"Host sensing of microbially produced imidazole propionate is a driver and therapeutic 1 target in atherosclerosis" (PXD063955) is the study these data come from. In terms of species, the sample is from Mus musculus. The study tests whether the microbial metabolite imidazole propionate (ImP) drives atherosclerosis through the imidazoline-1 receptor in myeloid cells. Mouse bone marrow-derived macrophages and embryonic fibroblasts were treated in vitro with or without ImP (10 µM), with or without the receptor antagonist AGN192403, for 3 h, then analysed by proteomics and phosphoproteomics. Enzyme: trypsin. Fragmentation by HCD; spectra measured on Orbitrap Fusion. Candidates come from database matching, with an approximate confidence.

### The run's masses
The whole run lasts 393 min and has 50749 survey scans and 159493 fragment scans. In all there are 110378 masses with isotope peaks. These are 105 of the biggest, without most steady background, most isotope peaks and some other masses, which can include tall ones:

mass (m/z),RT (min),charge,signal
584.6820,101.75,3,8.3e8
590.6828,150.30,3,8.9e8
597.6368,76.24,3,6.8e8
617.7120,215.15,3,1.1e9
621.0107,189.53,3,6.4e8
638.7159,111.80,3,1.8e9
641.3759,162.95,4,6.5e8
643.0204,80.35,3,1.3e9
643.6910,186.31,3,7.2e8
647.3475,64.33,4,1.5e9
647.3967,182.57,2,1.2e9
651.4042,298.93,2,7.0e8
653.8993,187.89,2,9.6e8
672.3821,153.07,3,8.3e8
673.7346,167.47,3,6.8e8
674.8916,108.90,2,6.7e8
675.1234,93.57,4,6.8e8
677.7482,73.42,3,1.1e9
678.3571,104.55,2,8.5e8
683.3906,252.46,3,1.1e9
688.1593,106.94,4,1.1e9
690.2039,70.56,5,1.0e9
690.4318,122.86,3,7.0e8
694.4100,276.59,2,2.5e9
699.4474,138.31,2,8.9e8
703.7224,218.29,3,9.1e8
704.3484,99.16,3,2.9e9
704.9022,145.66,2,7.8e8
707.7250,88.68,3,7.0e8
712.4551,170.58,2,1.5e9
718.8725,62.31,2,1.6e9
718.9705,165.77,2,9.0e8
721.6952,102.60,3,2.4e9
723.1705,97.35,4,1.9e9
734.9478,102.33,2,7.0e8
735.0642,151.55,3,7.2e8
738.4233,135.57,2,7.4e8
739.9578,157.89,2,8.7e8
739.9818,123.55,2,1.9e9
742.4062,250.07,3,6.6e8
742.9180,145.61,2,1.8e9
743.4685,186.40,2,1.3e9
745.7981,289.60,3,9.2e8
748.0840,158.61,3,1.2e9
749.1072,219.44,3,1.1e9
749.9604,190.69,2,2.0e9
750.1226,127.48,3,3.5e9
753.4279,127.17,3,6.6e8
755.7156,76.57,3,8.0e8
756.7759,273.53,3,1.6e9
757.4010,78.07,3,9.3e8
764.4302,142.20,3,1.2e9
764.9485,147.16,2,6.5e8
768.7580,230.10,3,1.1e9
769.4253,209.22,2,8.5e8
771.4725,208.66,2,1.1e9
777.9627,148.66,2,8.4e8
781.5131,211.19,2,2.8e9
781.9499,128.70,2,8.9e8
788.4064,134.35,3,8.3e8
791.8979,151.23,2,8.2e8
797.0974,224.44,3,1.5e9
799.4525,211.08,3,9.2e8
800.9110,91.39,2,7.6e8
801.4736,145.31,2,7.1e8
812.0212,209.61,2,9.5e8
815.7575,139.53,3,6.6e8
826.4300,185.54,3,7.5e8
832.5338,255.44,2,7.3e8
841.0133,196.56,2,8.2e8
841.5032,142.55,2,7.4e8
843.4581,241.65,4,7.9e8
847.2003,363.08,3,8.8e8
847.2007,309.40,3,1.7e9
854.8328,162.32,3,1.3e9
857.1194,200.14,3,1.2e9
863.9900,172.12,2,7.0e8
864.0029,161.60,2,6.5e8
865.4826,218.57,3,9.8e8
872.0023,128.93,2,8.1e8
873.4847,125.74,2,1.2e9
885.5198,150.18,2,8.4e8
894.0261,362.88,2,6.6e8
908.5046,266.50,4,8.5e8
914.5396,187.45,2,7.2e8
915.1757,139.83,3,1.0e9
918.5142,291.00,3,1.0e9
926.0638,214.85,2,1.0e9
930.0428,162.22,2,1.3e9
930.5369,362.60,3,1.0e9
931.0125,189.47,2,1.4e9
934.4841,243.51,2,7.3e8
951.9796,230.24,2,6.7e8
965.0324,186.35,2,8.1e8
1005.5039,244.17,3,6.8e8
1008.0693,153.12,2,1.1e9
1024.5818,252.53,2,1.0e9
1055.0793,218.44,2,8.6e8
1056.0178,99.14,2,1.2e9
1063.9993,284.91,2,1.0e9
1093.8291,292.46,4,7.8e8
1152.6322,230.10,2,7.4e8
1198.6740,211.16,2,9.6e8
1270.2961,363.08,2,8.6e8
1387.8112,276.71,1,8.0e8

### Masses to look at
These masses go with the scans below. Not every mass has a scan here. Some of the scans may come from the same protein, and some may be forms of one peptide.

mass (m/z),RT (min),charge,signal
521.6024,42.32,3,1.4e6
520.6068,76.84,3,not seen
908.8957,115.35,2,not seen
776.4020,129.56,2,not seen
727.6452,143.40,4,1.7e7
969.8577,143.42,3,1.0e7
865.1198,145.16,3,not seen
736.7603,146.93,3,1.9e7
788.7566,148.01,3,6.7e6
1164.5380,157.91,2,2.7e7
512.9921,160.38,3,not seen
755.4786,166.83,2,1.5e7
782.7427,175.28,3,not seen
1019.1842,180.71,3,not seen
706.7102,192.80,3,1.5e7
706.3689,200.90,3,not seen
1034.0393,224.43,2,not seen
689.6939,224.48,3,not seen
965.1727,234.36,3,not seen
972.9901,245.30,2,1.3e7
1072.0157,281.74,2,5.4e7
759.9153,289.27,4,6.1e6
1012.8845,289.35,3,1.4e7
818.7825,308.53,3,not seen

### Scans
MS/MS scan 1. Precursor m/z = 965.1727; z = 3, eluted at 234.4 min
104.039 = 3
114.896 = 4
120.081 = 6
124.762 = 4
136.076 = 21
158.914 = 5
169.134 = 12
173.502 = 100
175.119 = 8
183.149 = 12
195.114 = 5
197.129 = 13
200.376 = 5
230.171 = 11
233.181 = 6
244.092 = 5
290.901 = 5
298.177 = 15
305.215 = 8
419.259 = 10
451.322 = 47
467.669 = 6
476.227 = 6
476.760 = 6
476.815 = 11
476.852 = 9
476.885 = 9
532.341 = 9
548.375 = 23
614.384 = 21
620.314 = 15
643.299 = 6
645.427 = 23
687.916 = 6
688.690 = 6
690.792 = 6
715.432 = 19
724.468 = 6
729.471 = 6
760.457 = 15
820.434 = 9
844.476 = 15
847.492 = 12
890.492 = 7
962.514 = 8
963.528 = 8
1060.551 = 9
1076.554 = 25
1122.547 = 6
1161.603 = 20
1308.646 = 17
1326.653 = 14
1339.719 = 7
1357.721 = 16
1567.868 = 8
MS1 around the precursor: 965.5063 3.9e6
Peak labels:
mz,ion
136.076,imm Y
169.134,PV-CO internal
197.129,PV internal
298.177,SPI internal
305.215,intact tag
419.259,b1
451.322,y1
532.341,b2
614.384,y2
643.299,PVTSEE internal
645.427,b3
715.432,y3
760.457,b4
844.476,y4
847.492,b5
962.514,b6
1060.551,y6
1076.554,b7
1161.603,y7
1308.646,b9-H2O
1326.653,b9
1339.719,y9-H2O
1357.721,y9
1567.868,y11
Rank 1: (tmtpro)-NILDSDNYSPIPVTSEETYK(tmtpro)
P(correct): 99%

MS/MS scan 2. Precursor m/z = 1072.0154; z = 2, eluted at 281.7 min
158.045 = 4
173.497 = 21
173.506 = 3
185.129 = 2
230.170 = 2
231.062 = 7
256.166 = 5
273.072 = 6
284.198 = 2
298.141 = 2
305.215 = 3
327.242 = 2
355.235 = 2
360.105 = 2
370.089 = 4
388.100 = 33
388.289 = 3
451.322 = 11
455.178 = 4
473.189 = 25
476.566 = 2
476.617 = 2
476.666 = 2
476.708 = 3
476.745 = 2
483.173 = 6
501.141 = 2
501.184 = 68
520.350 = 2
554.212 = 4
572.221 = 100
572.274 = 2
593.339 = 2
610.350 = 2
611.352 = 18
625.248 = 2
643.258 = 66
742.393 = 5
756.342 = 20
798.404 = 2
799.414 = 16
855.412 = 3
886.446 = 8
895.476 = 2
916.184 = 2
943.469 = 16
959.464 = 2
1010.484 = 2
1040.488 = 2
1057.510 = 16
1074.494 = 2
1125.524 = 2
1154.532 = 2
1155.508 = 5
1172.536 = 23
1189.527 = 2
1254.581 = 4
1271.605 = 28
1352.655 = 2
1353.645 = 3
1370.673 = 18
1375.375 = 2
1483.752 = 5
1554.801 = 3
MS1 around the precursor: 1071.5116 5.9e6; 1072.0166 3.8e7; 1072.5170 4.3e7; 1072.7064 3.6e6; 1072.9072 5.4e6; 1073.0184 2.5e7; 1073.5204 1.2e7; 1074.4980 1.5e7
Peak labels:
mz,ion
305.215,intact tag
451.322,y1
593.339,y2-H2O
611.352,y2
855.412,y4-NH3
943.469,y5
1271.605,b9
Rank 1: (tmtpro)-DHAEC(cam)PVSAC(cam)TC(cam)K(tmtpro)
P(correct): 90%

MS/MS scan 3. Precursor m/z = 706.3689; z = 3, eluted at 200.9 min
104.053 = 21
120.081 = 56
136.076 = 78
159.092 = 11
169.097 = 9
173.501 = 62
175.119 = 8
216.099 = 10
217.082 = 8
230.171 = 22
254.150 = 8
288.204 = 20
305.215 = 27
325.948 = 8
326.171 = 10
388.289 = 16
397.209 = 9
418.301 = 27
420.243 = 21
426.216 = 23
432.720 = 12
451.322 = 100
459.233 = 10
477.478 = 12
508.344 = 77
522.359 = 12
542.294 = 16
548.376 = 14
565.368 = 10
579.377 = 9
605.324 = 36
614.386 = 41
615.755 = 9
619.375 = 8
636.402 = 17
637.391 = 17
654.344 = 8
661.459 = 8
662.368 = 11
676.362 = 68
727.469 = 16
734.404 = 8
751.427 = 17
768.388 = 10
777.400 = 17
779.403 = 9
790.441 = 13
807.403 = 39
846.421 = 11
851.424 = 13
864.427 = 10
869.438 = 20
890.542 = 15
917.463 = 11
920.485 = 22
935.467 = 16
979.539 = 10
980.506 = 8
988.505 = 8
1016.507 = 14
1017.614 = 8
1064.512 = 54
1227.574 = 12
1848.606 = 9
Peak labels:
mz,ion
136.076,imm Y
305.215,intact tag
451.322,y1
614.386,y2
662.368,b3
727.469,y3
777.400,b4
846.421,b5-H2O
864.427,b5
890.542,y4
917.463,b6-H2O
935.467,b6
1064.512,b7
1227.574,b8
Rank 1: (tmtpro)-EDLDSAEYYLYK(tmtpro)
P(correct): 98%

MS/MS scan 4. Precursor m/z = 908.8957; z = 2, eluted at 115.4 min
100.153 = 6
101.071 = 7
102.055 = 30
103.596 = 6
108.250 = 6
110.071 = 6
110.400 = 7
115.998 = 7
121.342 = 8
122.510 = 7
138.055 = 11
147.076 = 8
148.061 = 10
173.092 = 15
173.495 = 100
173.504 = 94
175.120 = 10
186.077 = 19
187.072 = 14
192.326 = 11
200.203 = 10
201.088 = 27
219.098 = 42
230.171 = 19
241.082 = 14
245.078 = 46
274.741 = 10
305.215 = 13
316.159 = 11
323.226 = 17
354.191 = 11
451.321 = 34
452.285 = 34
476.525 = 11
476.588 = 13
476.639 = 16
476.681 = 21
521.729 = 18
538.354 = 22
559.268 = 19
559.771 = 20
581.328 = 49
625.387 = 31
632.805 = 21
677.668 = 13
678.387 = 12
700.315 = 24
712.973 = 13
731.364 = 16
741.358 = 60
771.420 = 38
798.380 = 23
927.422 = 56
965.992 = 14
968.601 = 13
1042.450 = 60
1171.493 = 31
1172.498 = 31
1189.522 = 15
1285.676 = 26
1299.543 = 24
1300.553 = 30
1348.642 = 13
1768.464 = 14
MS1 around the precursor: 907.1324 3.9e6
Peak labels:
mz,ion
101.071,imm Q
102.055,imm E
148.061,y1
201.088,y2-H2O
219.098,y2
305.215,intact tag
452.285,b1
581.328,b2
741.358,b3
798.380,b4
927.422,b5
1042.450,b6
1171.493,b7
1172.498,b7 iso1
1299.543,b8
1300.553,b8 iso1
Rank 1: (tmtpro)-FEC(cam)GEDEQVAEAE
P(correct): 99%

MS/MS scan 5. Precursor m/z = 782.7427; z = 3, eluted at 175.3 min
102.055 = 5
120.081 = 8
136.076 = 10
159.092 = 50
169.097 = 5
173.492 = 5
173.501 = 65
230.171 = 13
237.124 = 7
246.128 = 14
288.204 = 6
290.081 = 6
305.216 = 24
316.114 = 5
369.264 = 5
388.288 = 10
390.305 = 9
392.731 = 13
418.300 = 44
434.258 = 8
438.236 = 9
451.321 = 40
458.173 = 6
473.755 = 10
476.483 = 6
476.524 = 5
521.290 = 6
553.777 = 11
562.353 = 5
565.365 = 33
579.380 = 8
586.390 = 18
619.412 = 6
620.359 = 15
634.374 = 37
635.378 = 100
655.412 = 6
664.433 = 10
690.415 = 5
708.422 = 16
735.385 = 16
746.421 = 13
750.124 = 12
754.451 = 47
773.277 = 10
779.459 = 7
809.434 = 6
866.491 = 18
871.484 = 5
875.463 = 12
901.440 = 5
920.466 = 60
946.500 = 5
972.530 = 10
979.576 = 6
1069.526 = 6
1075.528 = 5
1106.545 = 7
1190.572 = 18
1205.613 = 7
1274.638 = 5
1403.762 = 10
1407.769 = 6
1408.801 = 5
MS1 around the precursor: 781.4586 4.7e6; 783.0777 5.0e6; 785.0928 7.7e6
Peak labels:
mz,ion
102.055,imm E
136.076,imm Y
305.216,intact tag
316.114,AED internal
390.305,a1
418.300,b1
451.321,y1
458.173,PAC(cam)E internal
562.353,y2-NH3
579.380,y2
586.390,b3
690.415,y3-H2O
708.422,y3
746.421,b4
871.484,y4
875.463,b5
946.500,b6
972.530,y5
1190.572,b8
Rank 1: (tmtpro)-LPAC(cam)EAEDLATYEQK(tmtpro)
P(correct): 99%

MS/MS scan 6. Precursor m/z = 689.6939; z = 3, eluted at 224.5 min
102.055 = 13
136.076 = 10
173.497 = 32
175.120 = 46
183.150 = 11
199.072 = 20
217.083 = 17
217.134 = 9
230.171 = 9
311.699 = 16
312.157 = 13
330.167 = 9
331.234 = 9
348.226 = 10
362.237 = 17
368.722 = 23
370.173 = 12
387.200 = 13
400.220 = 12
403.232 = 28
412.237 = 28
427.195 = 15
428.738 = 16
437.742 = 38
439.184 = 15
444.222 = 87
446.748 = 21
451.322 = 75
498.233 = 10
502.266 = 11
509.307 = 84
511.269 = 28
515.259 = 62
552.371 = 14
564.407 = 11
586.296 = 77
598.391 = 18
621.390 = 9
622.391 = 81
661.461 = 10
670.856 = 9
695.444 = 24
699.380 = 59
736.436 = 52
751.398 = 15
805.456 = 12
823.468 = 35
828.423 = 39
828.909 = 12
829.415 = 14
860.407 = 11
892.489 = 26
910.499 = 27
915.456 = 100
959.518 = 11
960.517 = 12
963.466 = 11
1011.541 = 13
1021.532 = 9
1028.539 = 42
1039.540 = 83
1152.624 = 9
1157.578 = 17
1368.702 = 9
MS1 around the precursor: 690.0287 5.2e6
Peak labels:
mz,ion
102.055,imm E
175.120,y1
199.072,SE-H2O internal
217.083,SE internal
312.157,SEL-H2O internal
330.167,SEL internal
362.237,b1
370.173,y3-NH3
387.200,y3
427.195,y4-NH3
444.222,y4
498.233,y5-NH3
509.307,b2
515.259,y5
586.296,y6
622.391,b3
699.380,y7
736.436,b4
805.456,b5-H2O
823.468,b5
828.423,y8
892.489,b6-H2O
910.499,b6
915.456,y9
1011.541,a7
1021.532,b7-H2O
1028.539,y10
1039.540,b7
1152.624,b8
1157.578,y11
1368.702,b10
Rank 1: (tmtpro)-GFLNSSELSELAAGPDR
P(correct): 99%

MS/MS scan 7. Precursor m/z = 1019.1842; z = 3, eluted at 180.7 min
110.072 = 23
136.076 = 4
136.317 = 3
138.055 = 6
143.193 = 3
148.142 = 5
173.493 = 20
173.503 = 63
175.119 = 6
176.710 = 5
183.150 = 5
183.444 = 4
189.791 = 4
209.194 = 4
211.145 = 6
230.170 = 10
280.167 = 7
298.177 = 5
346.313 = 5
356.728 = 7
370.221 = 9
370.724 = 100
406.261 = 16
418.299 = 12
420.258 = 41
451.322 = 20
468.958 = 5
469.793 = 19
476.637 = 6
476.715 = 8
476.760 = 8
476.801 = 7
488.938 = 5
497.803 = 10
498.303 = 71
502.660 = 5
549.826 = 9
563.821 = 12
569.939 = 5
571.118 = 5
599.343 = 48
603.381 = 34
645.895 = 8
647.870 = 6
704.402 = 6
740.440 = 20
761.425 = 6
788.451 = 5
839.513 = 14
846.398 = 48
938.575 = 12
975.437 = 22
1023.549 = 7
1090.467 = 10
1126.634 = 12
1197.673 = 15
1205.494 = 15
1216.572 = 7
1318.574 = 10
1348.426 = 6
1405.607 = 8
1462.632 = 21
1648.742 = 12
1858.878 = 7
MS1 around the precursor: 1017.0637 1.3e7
Peak labels:
mz,ion
110.072,imm H
175.119,y1
183.150,PL-CO internal
211.145,PL internal
280.167,PLS-H2O internal
298.177,PLS internal
370.724,b4^2+
418.299,b1
420.258,b5^2+
469.793,b6^2+
498.303,b7^2+
563.821,b8^2+
599.343,b9^2+
603.381,b3
647.870,b10^2+
704.402,b11^2+
740.440,b4
788.451,b13-H2O^2+
839.513,b5
846.398,y8
938.575,b6
975.437,y9
1090.467,y10
1126.634,b8
1197.673,b9
1205.494,y11
1318.574,y12
1405.607,y13
1462.632,y14
1648.742,y16
1858.878,y18
Rank 1: (tmtpro)-LGQHVVGMAPLSVGSLDDEPGGETETR
P(correct): 99%

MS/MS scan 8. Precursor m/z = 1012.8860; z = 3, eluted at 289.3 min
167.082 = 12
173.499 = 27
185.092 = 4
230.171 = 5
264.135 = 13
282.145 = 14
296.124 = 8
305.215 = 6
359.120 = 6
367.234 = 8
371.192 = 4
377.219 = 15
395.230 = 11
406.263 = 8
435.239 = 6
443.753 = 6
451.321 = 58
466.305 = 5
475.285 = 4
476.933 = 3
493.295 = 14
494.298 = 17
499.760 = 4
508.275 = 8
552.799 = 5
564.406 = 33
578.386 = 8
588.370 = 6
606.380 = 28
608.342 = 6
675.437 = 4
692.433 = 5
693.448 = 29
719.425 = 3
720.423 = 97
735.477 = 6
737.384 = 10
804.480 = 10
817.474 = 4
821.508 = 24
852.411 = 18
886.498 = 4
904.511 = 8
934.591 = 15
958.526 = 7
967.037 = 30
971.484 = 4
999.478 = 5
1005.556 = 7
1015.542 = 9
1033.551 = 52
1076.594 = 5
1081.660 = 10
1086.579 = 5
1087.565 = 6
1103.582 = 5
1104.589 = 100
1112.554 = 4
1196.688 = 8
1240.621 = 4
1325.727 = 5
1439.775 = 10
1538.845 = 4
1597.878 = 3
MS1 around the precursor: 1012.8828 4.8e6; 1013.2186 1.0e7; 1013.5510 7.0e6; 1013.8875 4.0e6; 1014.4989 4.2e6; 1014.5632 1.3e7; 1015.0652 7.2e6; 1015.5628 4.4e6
Peak labels:
mz,ion
167.082,PS-H2O internal
185.092,PS internal
264.135,PPS-H2O internal
282.145,PPS internal
305.215,intact tag
359.120,NED internal
371.192,LQE internal
395.230,PPSI internal
406.263,b1
451.321,y1
475.285,b2-H2O
493.295,b2
494.298,PPSIV internal
564.406,y2
578.386,a3
588.370,b3-H2O
606.380,b3
608.342,PPSIVN internal
675.437,y3-H2O
692.433,a4
693.448,y3
720.423,b4
804.480,y4-NH3
817.474,b5
821.508,y4
886.498,b6-H2O
904.511,b6
934.591,y5
958.526,y14-NH3^2+
967.037,y14^2+
1005.556,a7
1015.542,b7-H2O
1033.551,b7
1076.594,a8
1081.660,y6
1086.579,b8-H2O
1087.565,b8-NH3
1104.589,b8
1196.688,y7
1325.727,y8
1439.775,y9
1538.845,y10
1597.878,b13
Rank 1: (tmtpro)-TSINPSEAPPSIVNEDFLQELK(tmtpro)
P(correct): 99%

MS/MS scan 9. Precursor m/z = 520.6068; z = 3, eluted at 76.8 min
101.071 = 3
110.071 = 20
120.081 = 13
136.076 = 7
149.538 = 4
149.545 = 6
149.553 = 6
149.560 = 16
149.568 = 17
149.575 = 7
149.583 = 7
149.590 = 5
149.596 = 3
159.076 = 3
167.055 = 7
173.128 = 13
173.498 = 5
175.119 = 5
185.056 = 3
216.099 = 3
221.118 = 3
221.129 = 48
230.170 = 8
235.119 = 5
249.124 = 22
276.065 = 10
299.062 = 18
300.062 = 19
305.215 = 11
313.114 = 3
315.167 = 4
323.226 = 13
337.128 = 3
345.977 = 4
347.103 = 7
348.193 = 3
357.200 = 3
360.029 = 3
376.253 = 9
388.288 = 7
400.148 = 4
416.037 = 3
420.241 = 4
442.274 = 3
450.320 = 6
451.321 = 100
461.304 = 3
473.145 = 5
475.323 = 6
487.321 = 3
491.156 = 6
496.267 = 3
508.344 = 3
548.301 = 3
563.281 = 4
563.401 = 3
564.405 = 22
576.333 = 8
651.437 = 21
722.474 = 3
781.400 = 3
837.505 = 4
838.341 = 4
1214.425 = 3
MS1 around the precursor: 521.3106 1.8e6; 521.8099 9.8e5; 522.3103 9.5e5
Peak labels:
mz,ion
120.081,imm F
159.076,AS internal
216.099,SGA internal
221.129,a2
249.124,b2
276.065,C(cam)D internal
305.215,intact tag
315.167,VSGA internal
347.103,AC(cam)D internal
348.193,b3
451.321,y1
563.281,b6
564.405,y2
651.437,y3
722.474,y4
837.505,y5
838.341,b8
Rank 1: TFVSGAC(cam)DASIK(tmtpro)
P(correct): 99%

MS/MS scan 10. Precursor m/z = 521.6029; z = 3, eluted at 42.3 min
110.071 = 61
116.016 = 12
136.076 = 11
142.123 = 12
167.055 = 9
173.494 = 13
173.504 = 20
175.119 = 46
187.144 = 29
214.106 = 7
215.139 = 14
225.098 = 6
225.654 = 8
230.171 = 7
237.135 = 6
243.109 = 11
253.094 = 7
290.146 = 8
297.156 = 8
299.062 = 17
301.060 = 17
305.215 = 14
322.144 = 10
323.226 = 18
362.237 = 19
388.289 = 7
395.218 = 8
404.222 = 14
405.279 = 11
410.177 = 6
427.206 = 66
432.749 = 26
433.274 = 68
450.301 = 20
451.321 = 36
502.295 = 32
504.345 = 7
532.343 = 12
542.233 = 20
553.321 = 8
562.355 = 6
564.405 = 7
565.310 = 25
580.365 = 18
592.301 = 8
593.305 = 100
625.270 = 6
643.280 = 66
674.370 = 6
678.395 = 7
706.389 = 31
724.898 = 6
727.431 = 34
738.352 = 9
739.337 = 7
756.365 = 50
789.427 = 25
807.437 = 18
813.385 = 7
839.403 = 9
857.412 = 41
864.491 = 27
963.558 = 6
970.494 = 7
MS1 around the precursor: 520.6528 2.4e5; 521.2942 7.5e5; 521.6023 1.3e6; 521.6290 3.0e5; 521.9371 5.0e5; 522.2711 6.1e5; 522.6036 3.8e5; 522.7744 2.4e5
Peak labels:
mz,ion
110.071,imm H
175.119,y1
187.144,LT-CO internal
214.106,y3^2+
215.139,LT internal
225.098,DH-CO internal
253.094,DH internal
290.146,y2
305.215,intact tag
322.144,y5^2+
362.237,b1
405.279,a2
410.177,y3-NH3
427.206,y3
433.274,b2
542.233,y4
565.310,a3
593.305,b3
625.270,y5-H2O
643.280,y5
678.395,a4
706.389,b4
738.352,y6-H2O
739.337,y6-NH3
756.365,y6
789.427,b5-H2O
807.437,b5
839.403,y7-H2O
857.412,y7
970.494,y8
Rank 1: (tmtpro)-GAC(cam)LTLTDHDR
P(correct): 99%

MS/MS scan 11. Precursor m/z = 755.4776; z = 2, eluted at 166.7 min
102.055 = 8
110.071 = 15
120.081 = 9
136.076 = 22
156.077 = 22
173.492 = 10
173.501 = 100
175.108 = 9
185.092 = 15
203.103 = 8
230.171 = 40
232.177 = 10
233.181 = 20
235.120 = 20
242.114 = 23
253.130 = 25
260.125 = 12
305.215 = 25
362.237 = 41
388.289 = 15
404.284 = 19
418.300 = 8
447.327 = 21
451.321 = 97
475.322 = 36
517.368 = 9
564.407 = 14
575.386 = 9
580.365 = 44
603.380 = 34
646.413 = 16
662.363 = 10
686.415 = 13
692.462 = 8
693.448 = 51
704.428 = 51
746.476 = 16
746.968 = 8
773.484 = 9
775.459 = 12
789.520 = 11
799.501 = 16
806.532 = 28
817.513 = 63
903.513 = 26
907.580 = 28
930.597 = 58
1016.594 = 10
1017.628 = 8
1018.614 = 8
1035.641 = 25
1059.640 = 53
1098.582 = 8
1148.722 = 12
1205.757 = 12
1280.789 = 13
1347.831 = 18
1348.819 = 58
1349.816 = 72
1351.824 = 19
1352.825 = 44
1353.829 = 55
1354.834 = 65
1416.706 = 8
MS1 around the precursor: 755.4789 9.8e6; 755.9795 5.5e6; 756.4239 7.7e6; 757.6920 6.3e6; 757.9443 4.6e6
Peak labels:
mz,ion
102.055,imm E
305.215,intact tag
362.237,b1
447.327,a2
451.321,y1
475.322,b2
575.386,a3
580.365,y2
603.380,b3
686.415,b4-H2O
693.448,y3
704.428,b4
746.476,parent-H2O^2+
746.968,parent-NH3^2+
789.520,a5
799.501,b5-H2O
806.532,y4
817.513,b5
907.580,y5
930.597,b6
1017.628,y6-H2O
1018.614,y6-NH3
1035.641,y6
1059.640,b7
1148.722,y7
Rank 1: (tmtpro)-GIQTLLEK(tmtpro)
P(correct): 99%

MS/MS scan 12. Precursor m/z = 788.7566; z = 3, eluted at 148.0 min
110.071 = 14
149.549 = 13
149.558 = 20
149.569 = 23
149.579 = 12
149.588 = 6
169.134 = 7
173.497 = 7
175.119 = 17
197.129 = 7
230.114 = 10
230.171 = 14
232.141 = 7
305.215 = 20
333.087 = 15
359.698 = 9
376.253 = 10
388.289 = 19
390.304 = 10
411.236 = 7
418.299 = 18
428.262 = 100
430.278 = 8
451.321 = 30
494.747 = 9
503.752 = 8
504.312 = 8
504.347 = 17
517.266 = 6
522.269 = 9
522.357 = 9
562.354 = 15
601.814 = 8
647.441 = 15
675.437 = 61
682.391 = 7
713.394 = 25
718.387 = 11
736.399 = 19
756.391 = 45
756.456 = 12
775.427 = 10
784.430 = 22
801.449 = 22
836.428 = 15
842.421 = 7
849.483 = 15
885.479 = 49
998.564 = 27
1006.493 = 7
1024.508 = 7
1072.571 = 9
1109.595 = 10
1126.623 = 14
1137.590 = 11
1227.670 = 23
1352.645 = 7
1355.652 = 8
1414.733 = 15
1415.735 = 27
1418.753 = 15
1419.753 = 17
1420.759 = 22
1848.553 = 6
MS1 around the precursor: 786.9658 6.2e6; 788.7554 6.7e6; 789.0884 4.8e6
Peak labels:
mz,ion
175.119,y1
230.114,TAG internal
232.141,y2
305.215,intact tag
333.087,C(cam)GD internal
411.236,y4-NH3
428.262,y4
503.752,b7-H2O^2+
504.347,b2
713.394,y7
784.430,y8
836.428,b5
885.479,y9
998.564,y10
1006.493,b7-H2O
1024.508,b7
1109.595,y11-NH3
1126.623,y11
1137.590,b8
1227.670,y12
Rank 1: K(tmtpro)AC(cam)GDSTLTQITAGLDPVGR
P(correct): 80%
Next best: (tmtpro)-KAC(cam)GDSTLTQITAGLDPVGR (confidence 15%)

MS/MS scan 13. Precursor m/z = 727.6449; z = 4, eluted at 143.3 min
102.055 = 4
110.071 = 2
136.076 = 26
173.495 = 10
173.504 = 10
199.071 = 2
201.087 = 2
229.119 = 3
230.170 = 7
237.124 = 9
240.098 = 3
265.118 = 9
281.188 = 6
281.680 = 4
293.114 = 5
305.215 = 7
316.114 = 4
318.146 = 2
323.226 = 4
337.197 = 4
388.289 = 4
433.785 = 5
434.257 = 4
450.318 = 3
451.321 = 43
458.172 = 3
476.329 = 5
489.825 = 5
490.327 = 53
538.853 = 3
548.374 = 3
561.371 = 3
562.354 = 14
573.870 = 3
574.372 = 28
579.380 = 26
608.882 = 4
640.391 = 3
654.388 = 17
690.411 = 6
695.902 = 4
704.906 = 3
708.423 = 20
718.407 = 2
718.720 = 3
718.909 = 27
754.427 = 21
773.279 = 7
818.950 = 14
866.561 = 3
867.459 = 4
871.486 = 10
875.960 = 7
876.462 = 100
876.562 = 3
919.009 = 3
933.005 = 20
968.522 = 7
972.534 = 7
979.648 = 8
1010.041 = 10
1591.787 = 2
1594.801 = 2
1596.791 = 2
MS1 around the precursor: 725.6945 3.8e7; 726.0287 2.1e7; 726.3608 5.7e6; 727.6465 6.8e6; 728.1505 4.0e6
Against scan 5, the neutral mass is about 561.34 Da heavier. The peaks in common include scan 5's y1, y2, y3, y4 and y5. Moved by the same mass: scan 5's b1 to 979.648 (b3 here).
Peak labels:
mz,ion
102.055,imm E
136.076,imm Y
201.087,EA internal
229.119,DL internal
237.124,TY-CO internal
265.118,TY internal
281.680,y2-NH3^2+
293.114,YE internal
305.215,intact tag
316.114,AED internal
433.785,b2^2+
434.257,b1
451.321,y1
458.172,PAC(cam)E internal
490.327,b3^2+
538.853,b4^2+
561.371,y2-H2O
562.354,y2-NH3
574.372,b5^2+
579.380,y2
654.388,b6^2+
690.411,y3-H2O
708.423,y3
718.909,b7^2+
754.427,b8^2+
818.950,b9^2+
866.561,b2
867.459,b10-H2O^2+
871.486,y4
876.462,b10^2+
933.005,b11^2+
968.522,b12^2+
972.534,y5
979.648,b3
1010.041,b13-H2O^2+
Rank 1: (tmtpro)-EK(tmtpro)LPAC(cam)EAEDLATYEQK(tmtpro)
P(correct): 99%

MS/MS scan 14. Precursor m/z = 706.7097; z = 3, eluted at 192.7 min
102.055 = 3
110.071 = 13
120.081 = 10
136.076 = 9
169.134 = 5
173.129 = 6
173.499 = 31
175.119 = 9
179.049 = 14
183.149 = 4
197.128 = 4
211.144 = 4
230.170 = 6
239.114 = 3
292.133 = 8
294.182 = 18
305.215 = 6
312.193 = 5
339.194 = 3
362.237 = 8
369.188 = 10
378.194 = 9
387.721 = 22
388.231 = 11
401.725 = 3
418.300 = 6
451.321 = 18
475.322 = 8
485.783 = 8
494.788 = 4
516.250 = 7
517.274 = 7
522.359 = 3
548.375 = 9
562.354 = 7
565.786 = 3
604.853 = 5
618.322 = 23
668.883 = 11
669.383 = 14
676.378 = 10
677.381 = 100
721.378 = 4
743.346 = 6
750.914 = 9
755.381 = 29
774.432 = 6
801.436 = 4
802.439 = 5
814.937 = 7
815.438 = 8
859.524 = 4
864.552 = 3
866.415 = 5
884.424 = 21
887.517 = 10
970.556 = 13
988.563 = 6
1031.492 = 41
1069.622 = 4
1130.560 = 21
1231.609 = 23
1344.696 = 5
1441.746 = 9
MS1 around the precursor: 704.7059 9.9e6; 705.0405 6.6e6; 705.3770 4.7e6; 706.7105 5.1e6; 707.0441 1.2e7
Peak labels:
mz,ion
102.055,imm E
110.071,imm H
120.081,imm F
175.119,y1
183.149,PL-CO internal
211.144,PL internal
239.114,HT internal
294.182,PLT-H2O internal
305.215,intact tag
312.193,PLT internal
362.237,b1
369.188,y7-H2O^2+
378.194,y7^2+
388.231,y4
475.322,b2
516.250,y9^2+
517.274,y5
562.354,b3
565.786,y10^2+
618.322,y6
677.381,b4
721.378,y13^2+
755.381,y7
774.432,b5
801.436,b12^2+
859.524,a6
866.415,y8-H2O
884.424,y8
887.517,b6
970.556,b7-H2O
988.563,b7
1031.492,y9
1069.622,b8-H2O
1130.560,y10
1231.609,y11
1344.696,y12
1441.746,y13
Rank 1: (tmtpro)-GISDPLTVFEHTEAAAR
P(correct): 99%

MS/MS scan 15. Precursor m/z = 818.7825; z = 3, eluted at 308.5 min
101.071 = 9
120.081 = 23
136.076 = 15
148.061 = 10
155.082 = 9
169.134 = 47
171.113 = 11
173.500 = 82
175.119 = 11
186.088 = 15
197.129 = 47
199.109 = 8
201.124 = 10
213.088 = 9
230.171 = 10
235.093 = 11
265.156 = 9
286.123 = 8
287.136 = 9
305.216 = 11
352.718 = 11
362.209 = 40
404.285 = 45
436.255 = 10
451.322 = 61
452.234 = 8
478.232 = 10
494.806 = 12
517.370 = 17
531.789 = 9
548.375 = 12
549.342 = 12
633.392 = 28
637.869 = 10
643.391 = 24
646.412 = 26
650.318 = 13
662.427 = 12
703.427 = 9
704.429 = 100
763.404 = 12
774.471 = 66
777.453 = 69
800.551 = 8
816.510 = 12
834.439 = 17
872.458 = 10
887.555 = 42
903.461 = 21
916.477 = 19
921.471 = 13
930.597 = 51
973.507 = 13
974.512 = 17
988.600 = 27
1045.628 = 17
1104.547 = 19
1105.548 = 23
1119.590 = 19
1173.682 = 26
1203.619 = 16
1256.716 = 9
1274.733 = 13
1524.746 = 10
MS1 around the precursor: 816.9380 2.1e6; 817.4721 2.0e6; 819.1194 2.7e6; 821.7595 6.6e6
Peak labels:
mz,ion
101.071,imm Q
148.061,y1
235.093,y2
305.216,intact tag
404.285,b1
633.392,b4
704.429,b5
930.597,b7
1524.746,y16
Rank 1: (tmtpro)-VTGAALIPPPGETALASLGQASE
P(correct): 90%

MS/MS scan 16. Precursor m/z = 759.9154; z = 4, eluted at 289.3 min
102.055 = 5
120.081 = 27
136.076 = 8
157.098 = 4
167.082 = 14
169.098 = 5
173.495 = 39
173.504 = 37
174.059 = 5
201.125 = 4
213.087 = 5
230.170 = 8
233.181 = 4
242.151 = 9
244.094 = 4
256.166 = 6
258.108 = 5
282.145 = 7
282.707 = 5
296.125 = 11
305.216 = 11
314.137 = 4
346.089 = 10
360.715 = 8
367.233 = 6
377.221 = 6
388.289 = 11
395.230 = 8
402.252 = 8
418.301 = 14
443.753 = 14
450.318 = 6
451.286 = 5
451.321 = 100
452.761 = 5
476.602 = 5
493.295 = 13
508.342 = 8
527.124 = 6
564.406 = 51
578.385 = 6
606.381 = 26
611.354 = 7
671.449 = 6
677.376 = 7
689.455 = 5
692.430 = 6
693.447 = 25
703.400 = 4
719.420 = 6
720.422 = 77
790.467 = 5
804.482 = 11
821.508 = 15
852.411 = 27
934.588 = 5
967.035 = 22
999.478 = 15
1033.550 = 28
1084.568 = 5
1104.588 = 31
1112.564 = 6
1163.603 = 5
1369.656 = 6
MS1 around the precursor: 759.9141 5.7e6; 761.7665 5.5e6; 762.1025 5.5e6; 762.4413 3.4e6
The same neutral mass as scan 8, in a different charge state and at about the same time. Recurring here: that scan's b7, b8, y1, y2, y3, y4, y5 and y14^2+.
Peak labels:
mz,ion
102.055,imm E
120.081,imm F
169.098,AP internal
201.125,SI internal
242.151,LQ internal
244.094,NE internal
258.108,QE internal
282.145,PPS internal
282.707,y2^2+
296.125,PSE-H2O internal
305.216,intact tag
314.137,PSE internal
395.230,PPSI internal
402.252,y4-H2O^2+
451.321,y1
493.295,b2
564.406,y2
578.385,a3
606.381,b3
692.430,a4
693.447,y3
703.400,b4-NH3
720.422,b4
804.482,y4-NH3
821.508,y4
934.588,y5
967.035,y14^2+
1033.550,b7
1104.588,b8
Rank 1: (tmtpro)-TSINPSEAPPSIVNEDFLQELK(tmtpro)
P(correct): 90%

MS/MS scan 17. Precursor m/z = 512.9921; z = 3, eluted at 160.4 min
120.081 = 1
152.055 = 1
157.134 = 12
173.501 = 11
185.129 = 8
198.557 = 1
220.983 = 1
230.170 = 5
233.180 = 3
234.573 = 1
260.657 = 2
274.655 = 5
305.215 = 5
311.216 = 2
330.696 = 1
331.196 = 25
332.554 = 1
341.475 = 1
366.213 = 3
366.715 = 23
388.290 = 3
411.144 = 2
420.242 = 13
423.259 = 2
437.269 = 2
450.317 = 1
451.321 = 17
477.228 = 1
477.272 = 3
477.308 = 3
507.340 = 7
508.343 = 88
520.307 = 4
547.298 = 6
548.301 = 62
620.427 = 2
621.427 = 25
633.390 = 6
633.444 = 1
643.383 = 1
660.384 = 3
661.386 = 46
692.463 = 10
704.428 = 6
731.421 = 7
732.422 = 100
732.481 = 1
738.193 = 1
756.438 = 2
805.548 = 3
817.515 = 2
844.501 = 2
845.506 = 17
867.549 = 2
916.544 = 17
Peak labels:
mz,ion
157.134,LA-CO internal
185.129,LA internal
305.215,intact tag
311.216,y3^2+
420.242,b1
451.321,y1
508.343,y2
520.307,a2
548.301,b2
621.427,y3
633.390,a3
661.386,b3
692.463,y4
704.428,a4
732.422,b4
805.548,y5
817.515,a5
845.506,b5
916.544,b6
Rank 1: (tmtpro)-DQLALAIGK(tmtpro)
P(correct): 99%

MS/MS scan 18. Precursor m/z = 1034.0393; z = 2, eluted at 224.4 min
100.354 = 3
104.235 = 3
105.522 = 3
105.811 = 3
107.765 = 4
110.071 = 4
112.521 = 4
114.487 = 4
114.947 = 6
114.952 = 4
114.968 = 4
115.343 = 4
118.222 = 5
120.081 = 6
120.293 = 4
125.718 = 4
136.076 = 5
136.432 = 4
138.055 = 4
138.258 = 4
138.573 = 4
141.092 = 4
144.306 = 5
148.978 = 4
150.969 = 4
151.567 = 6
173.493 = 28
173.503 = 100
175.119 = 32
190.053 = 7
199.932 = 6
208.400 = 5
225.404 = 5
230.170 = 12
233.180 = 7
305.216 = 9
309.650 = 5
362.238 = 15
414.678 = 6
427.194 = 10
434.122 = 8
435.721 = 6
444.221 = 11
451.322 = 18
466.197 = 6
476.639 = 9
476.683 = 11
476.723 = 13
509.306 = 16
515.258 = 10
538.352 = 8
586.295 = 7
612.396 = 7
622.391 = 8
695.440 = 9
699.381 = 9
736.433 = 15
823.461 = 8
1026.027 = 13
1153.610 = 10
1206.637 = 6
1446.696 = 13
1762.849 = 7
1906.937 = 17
The same neutral mass as scan 6, at another charge and at about the same time. Recurring here: scan 6's b3, b4, b5, y1, y4, y5, y6 and y7.
Peak labels:
mz,ion
120.081,imm F
175.119,y1
305.216,intact tag
362.238,b1
427.194,y4-NH3
444.221,y4
509.306,b2
515.258,y5
586.295,y6
622.391,b3
699.381,y7
736.433,b4
823.461,b5
Rank 1: (tmtpro)-GFLNSSELSELAAGPDR
P(correct): 99%

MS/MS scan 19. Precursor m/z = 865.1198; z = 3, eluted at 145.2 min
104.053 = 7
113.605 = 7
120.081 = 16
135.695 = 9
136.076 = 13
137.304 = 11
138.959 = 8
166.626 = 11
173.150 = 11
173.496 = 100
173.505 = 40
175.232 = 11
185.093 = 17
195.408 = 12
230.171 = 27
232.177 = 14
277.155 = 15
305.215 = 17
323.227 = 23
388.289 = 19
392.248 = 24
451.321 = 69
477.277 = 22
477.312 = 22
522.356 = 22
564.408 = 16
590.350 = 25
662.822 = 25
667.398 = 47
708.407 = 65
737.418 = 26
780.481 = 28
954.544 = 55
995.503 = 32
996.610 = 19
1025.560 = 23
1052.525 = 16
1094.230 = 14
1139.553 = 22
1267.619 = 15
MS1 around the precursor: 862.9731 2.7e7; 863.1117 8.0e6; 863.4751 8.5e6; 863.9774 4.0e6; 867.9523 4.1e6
Peak labels:
mz,ion
120.081,imm F
305.215,intact tag
392.248,b1
451.321,y1
590.350,b3
667.398,y3
737.418,b4
780.481,y4
954.544,y6
995.503,b6
1052.525,b7
1139.553,b8
1267.619,b9
Rank 1: (tmtpro)-SPTFEEGSQGTTISSLSEK(tmtpro)
P(correct): 99%

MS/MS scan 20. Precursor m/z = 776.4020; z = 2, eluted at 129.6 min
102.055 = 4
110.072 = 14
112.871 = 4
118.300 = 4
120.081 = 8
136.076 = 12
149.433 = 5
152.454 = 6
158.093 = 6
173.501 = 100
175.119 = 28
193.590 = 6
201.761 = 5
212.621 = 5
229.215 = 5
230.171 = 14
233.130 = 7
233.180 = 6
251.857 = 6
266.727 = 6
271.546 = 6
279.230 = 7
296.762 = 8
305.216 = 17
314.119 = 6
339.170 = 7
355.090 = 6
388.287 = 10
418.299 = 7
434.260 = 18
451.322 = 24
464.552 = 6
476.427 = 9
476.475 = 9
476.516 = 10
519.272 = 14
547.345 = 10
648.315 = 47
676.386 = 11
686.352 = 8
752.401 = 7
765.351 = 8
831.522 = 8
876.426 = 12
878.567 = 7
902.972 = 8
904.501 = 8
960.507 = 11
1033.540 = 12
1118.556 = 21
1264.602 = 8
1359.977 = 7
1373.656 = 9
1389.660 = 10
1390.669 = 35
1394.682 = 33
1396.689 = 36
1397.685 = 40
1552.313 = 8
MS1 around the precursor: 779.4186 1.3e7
Peak labels:
mz,ion
102.055,imm E
158.093,y1-NH3
175.119,y1
305.216,intact tag
434.260,b1
519.272,y4
547.345,b2
648.315,y5
676.386,b3
876.426,y7
904.501,b5
1033.540,b6
1118.556,y9
1264.602,b8
Rank 1: (tmtpro)-ELELDEC(cam)ALR
P(correct): 99%

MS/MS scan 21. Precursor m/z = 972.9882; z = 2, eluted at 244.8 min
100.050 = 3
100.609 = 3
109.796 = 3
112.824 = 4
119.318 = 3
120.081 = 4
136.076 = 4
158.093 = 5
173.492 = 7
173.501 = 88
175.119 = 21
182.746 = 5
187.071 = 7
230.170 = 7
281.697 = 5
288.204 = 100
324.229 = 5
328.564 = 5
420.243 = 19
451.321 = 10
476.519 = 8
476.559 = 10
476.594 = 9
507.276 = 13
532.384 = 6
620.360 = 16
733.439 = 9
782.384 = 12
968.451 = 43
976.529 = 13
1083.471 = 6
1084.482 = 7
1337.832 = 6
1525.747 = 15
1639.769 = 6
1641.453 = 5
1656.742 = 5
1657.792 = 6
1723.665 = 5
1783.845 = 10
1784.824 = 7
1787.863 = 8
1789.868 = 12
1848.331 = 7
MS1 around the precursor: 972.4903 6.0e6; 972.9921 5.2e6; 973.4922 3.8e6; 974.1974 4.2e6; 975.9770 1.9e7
Peak labels:
mz,ion
120.081,imm F
158.093,y1-NH3
175.119,y1
187.071,GE internal
288.204,y2
420.243,b1
507.276,b2
620.360,b3
733.439,b4
782.384,y6
968.451,y8
976.529,b6
1083.471,y9
1084.482,y9 iso1
1639.769,b12-NH3
Rank 1: (tmtpro)-DSLLQDGEFTMDLR selected as M+1
P(correct): 90%

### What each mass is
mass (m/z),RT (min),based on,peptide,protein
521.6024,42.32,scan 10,(tmtpro)-GAC(cam)LTLTDHDR,Trappc8
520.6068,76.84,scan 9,TFVSGAC(cam)DASIK(tmtpro),Gnb2
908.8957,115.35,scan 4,(tmtpro)-FEC(cam)GEDEQVAEAE,Tsfm
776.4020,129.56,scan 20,(tmtpro)-ELELDEC(cam)ALR,Atm
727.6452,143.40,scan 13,(tmtpro)-EK(tmtpro)LPAC(cam)EAEDLATYEQK(tmtpro),Mrps27
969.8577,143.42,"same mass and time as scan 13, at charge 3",(tmtpro)-EK(tmtpro)LPAC(cam)EAEDLATYEQK(tmtpro),Mrps27
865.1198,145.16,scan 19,(tmtpro)-SPTFEEGSQGTTISSLSEK(tmtpro),Atm
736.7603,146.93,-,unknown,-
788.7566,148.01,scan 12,K(tmtpro)AC(cam)GDSTLTQITAGLDPVGR (site uncertain),Gnb2
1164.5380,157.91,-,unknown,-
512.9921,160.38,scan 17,(tmtpro)-DQLALAIGK(tmtpro),Tsfm
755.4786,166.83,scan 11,(tmtpro)-GIQTLLEK(tmtpro),Pum3
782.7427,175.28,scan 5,(tmtpro)-LPAC(cam)EAEDLATYEQK(tmtpro),Mrps27
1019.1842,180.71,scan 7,(tmtpro)-LGQHVVGMAPLSVGSLDDEPGGETETR,Tsfm
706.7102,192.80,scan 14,(tmtpro)-GISDPLTVFEHTEAAAR,Agps
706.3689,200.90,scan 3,(tmtpro)-EDLDSAEYYLYK(tmtpro),Mrps27
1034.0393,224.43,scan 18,(tmtpro)-GFLNSSELSELAAGPDR,Tsfm
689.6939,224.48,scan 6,(tmtpro)-GFLNSSELSELAAGPDR,Tsfm
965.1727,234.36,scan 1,(tmtpro)-NILDSDNYSPIPVTSEETYK(tmtpro),Exoc6b
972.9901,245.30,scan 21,(tmtpro)-DSLLQDGEFTMDLR selected as M+1,Pfn1
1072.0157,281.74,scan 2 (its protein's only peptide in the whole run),(tmtpro)-DHAEC(cam)PVSAC(cam)TC(cam)K(tmtpro),Mios (rests on one peptide)
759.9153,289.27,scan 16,(tmtpro)-TSINPSEAPPSIVNEDFLQELK(tmtpro),Agps
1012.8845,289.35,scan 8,(tmtpro)-TSINPSEAPPSIVNEDFLQELK(tmtpro),Agps
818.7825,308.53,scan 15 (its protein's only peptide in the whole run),(tmtpro)-VTGAALIPPPGETALASLGQASE,Ndufaf3 (rests on one peptide)

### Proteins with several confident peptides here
- Scans 3, 5 and 13: 3 peptides of Small ribosomal subunit protein mS27 (Mrps27, Q8BK72). These scans cover residues 83-94 and 363-379 of its 415 residues.
- Scans 4, 6, 7, 17 and 18: 4 peptides of Elongation factor Ts, mitochondrial (Tsfm, Q9CZR8). These scans cover residues 161-177, 183-191, 255-281 and 312-324 of its 324 residues.
- Scans 8, 14 and 16: 2 peptides of Alkyldihydroxyacetonephosphate synthase, peroxisomal (Agps, Q8C0I1). These scans cover residues 135-156 and 574-590 of its 645 residues.
- Scans 9 and 12: 2 peptides of Guanine nucleotide-binding protein G(I)/G(S)/G(T) subunit beta-2 (Gnb2, P62880). These scans cover residues 23-42 and 198-209 of its 340 residues.
- Scans 19 and 20: 2 peptides of Serine-protein kinase ATM (Atm, Q62388). These scans cover residues 1980-1998 and 2454-2463 of its 3066 residues.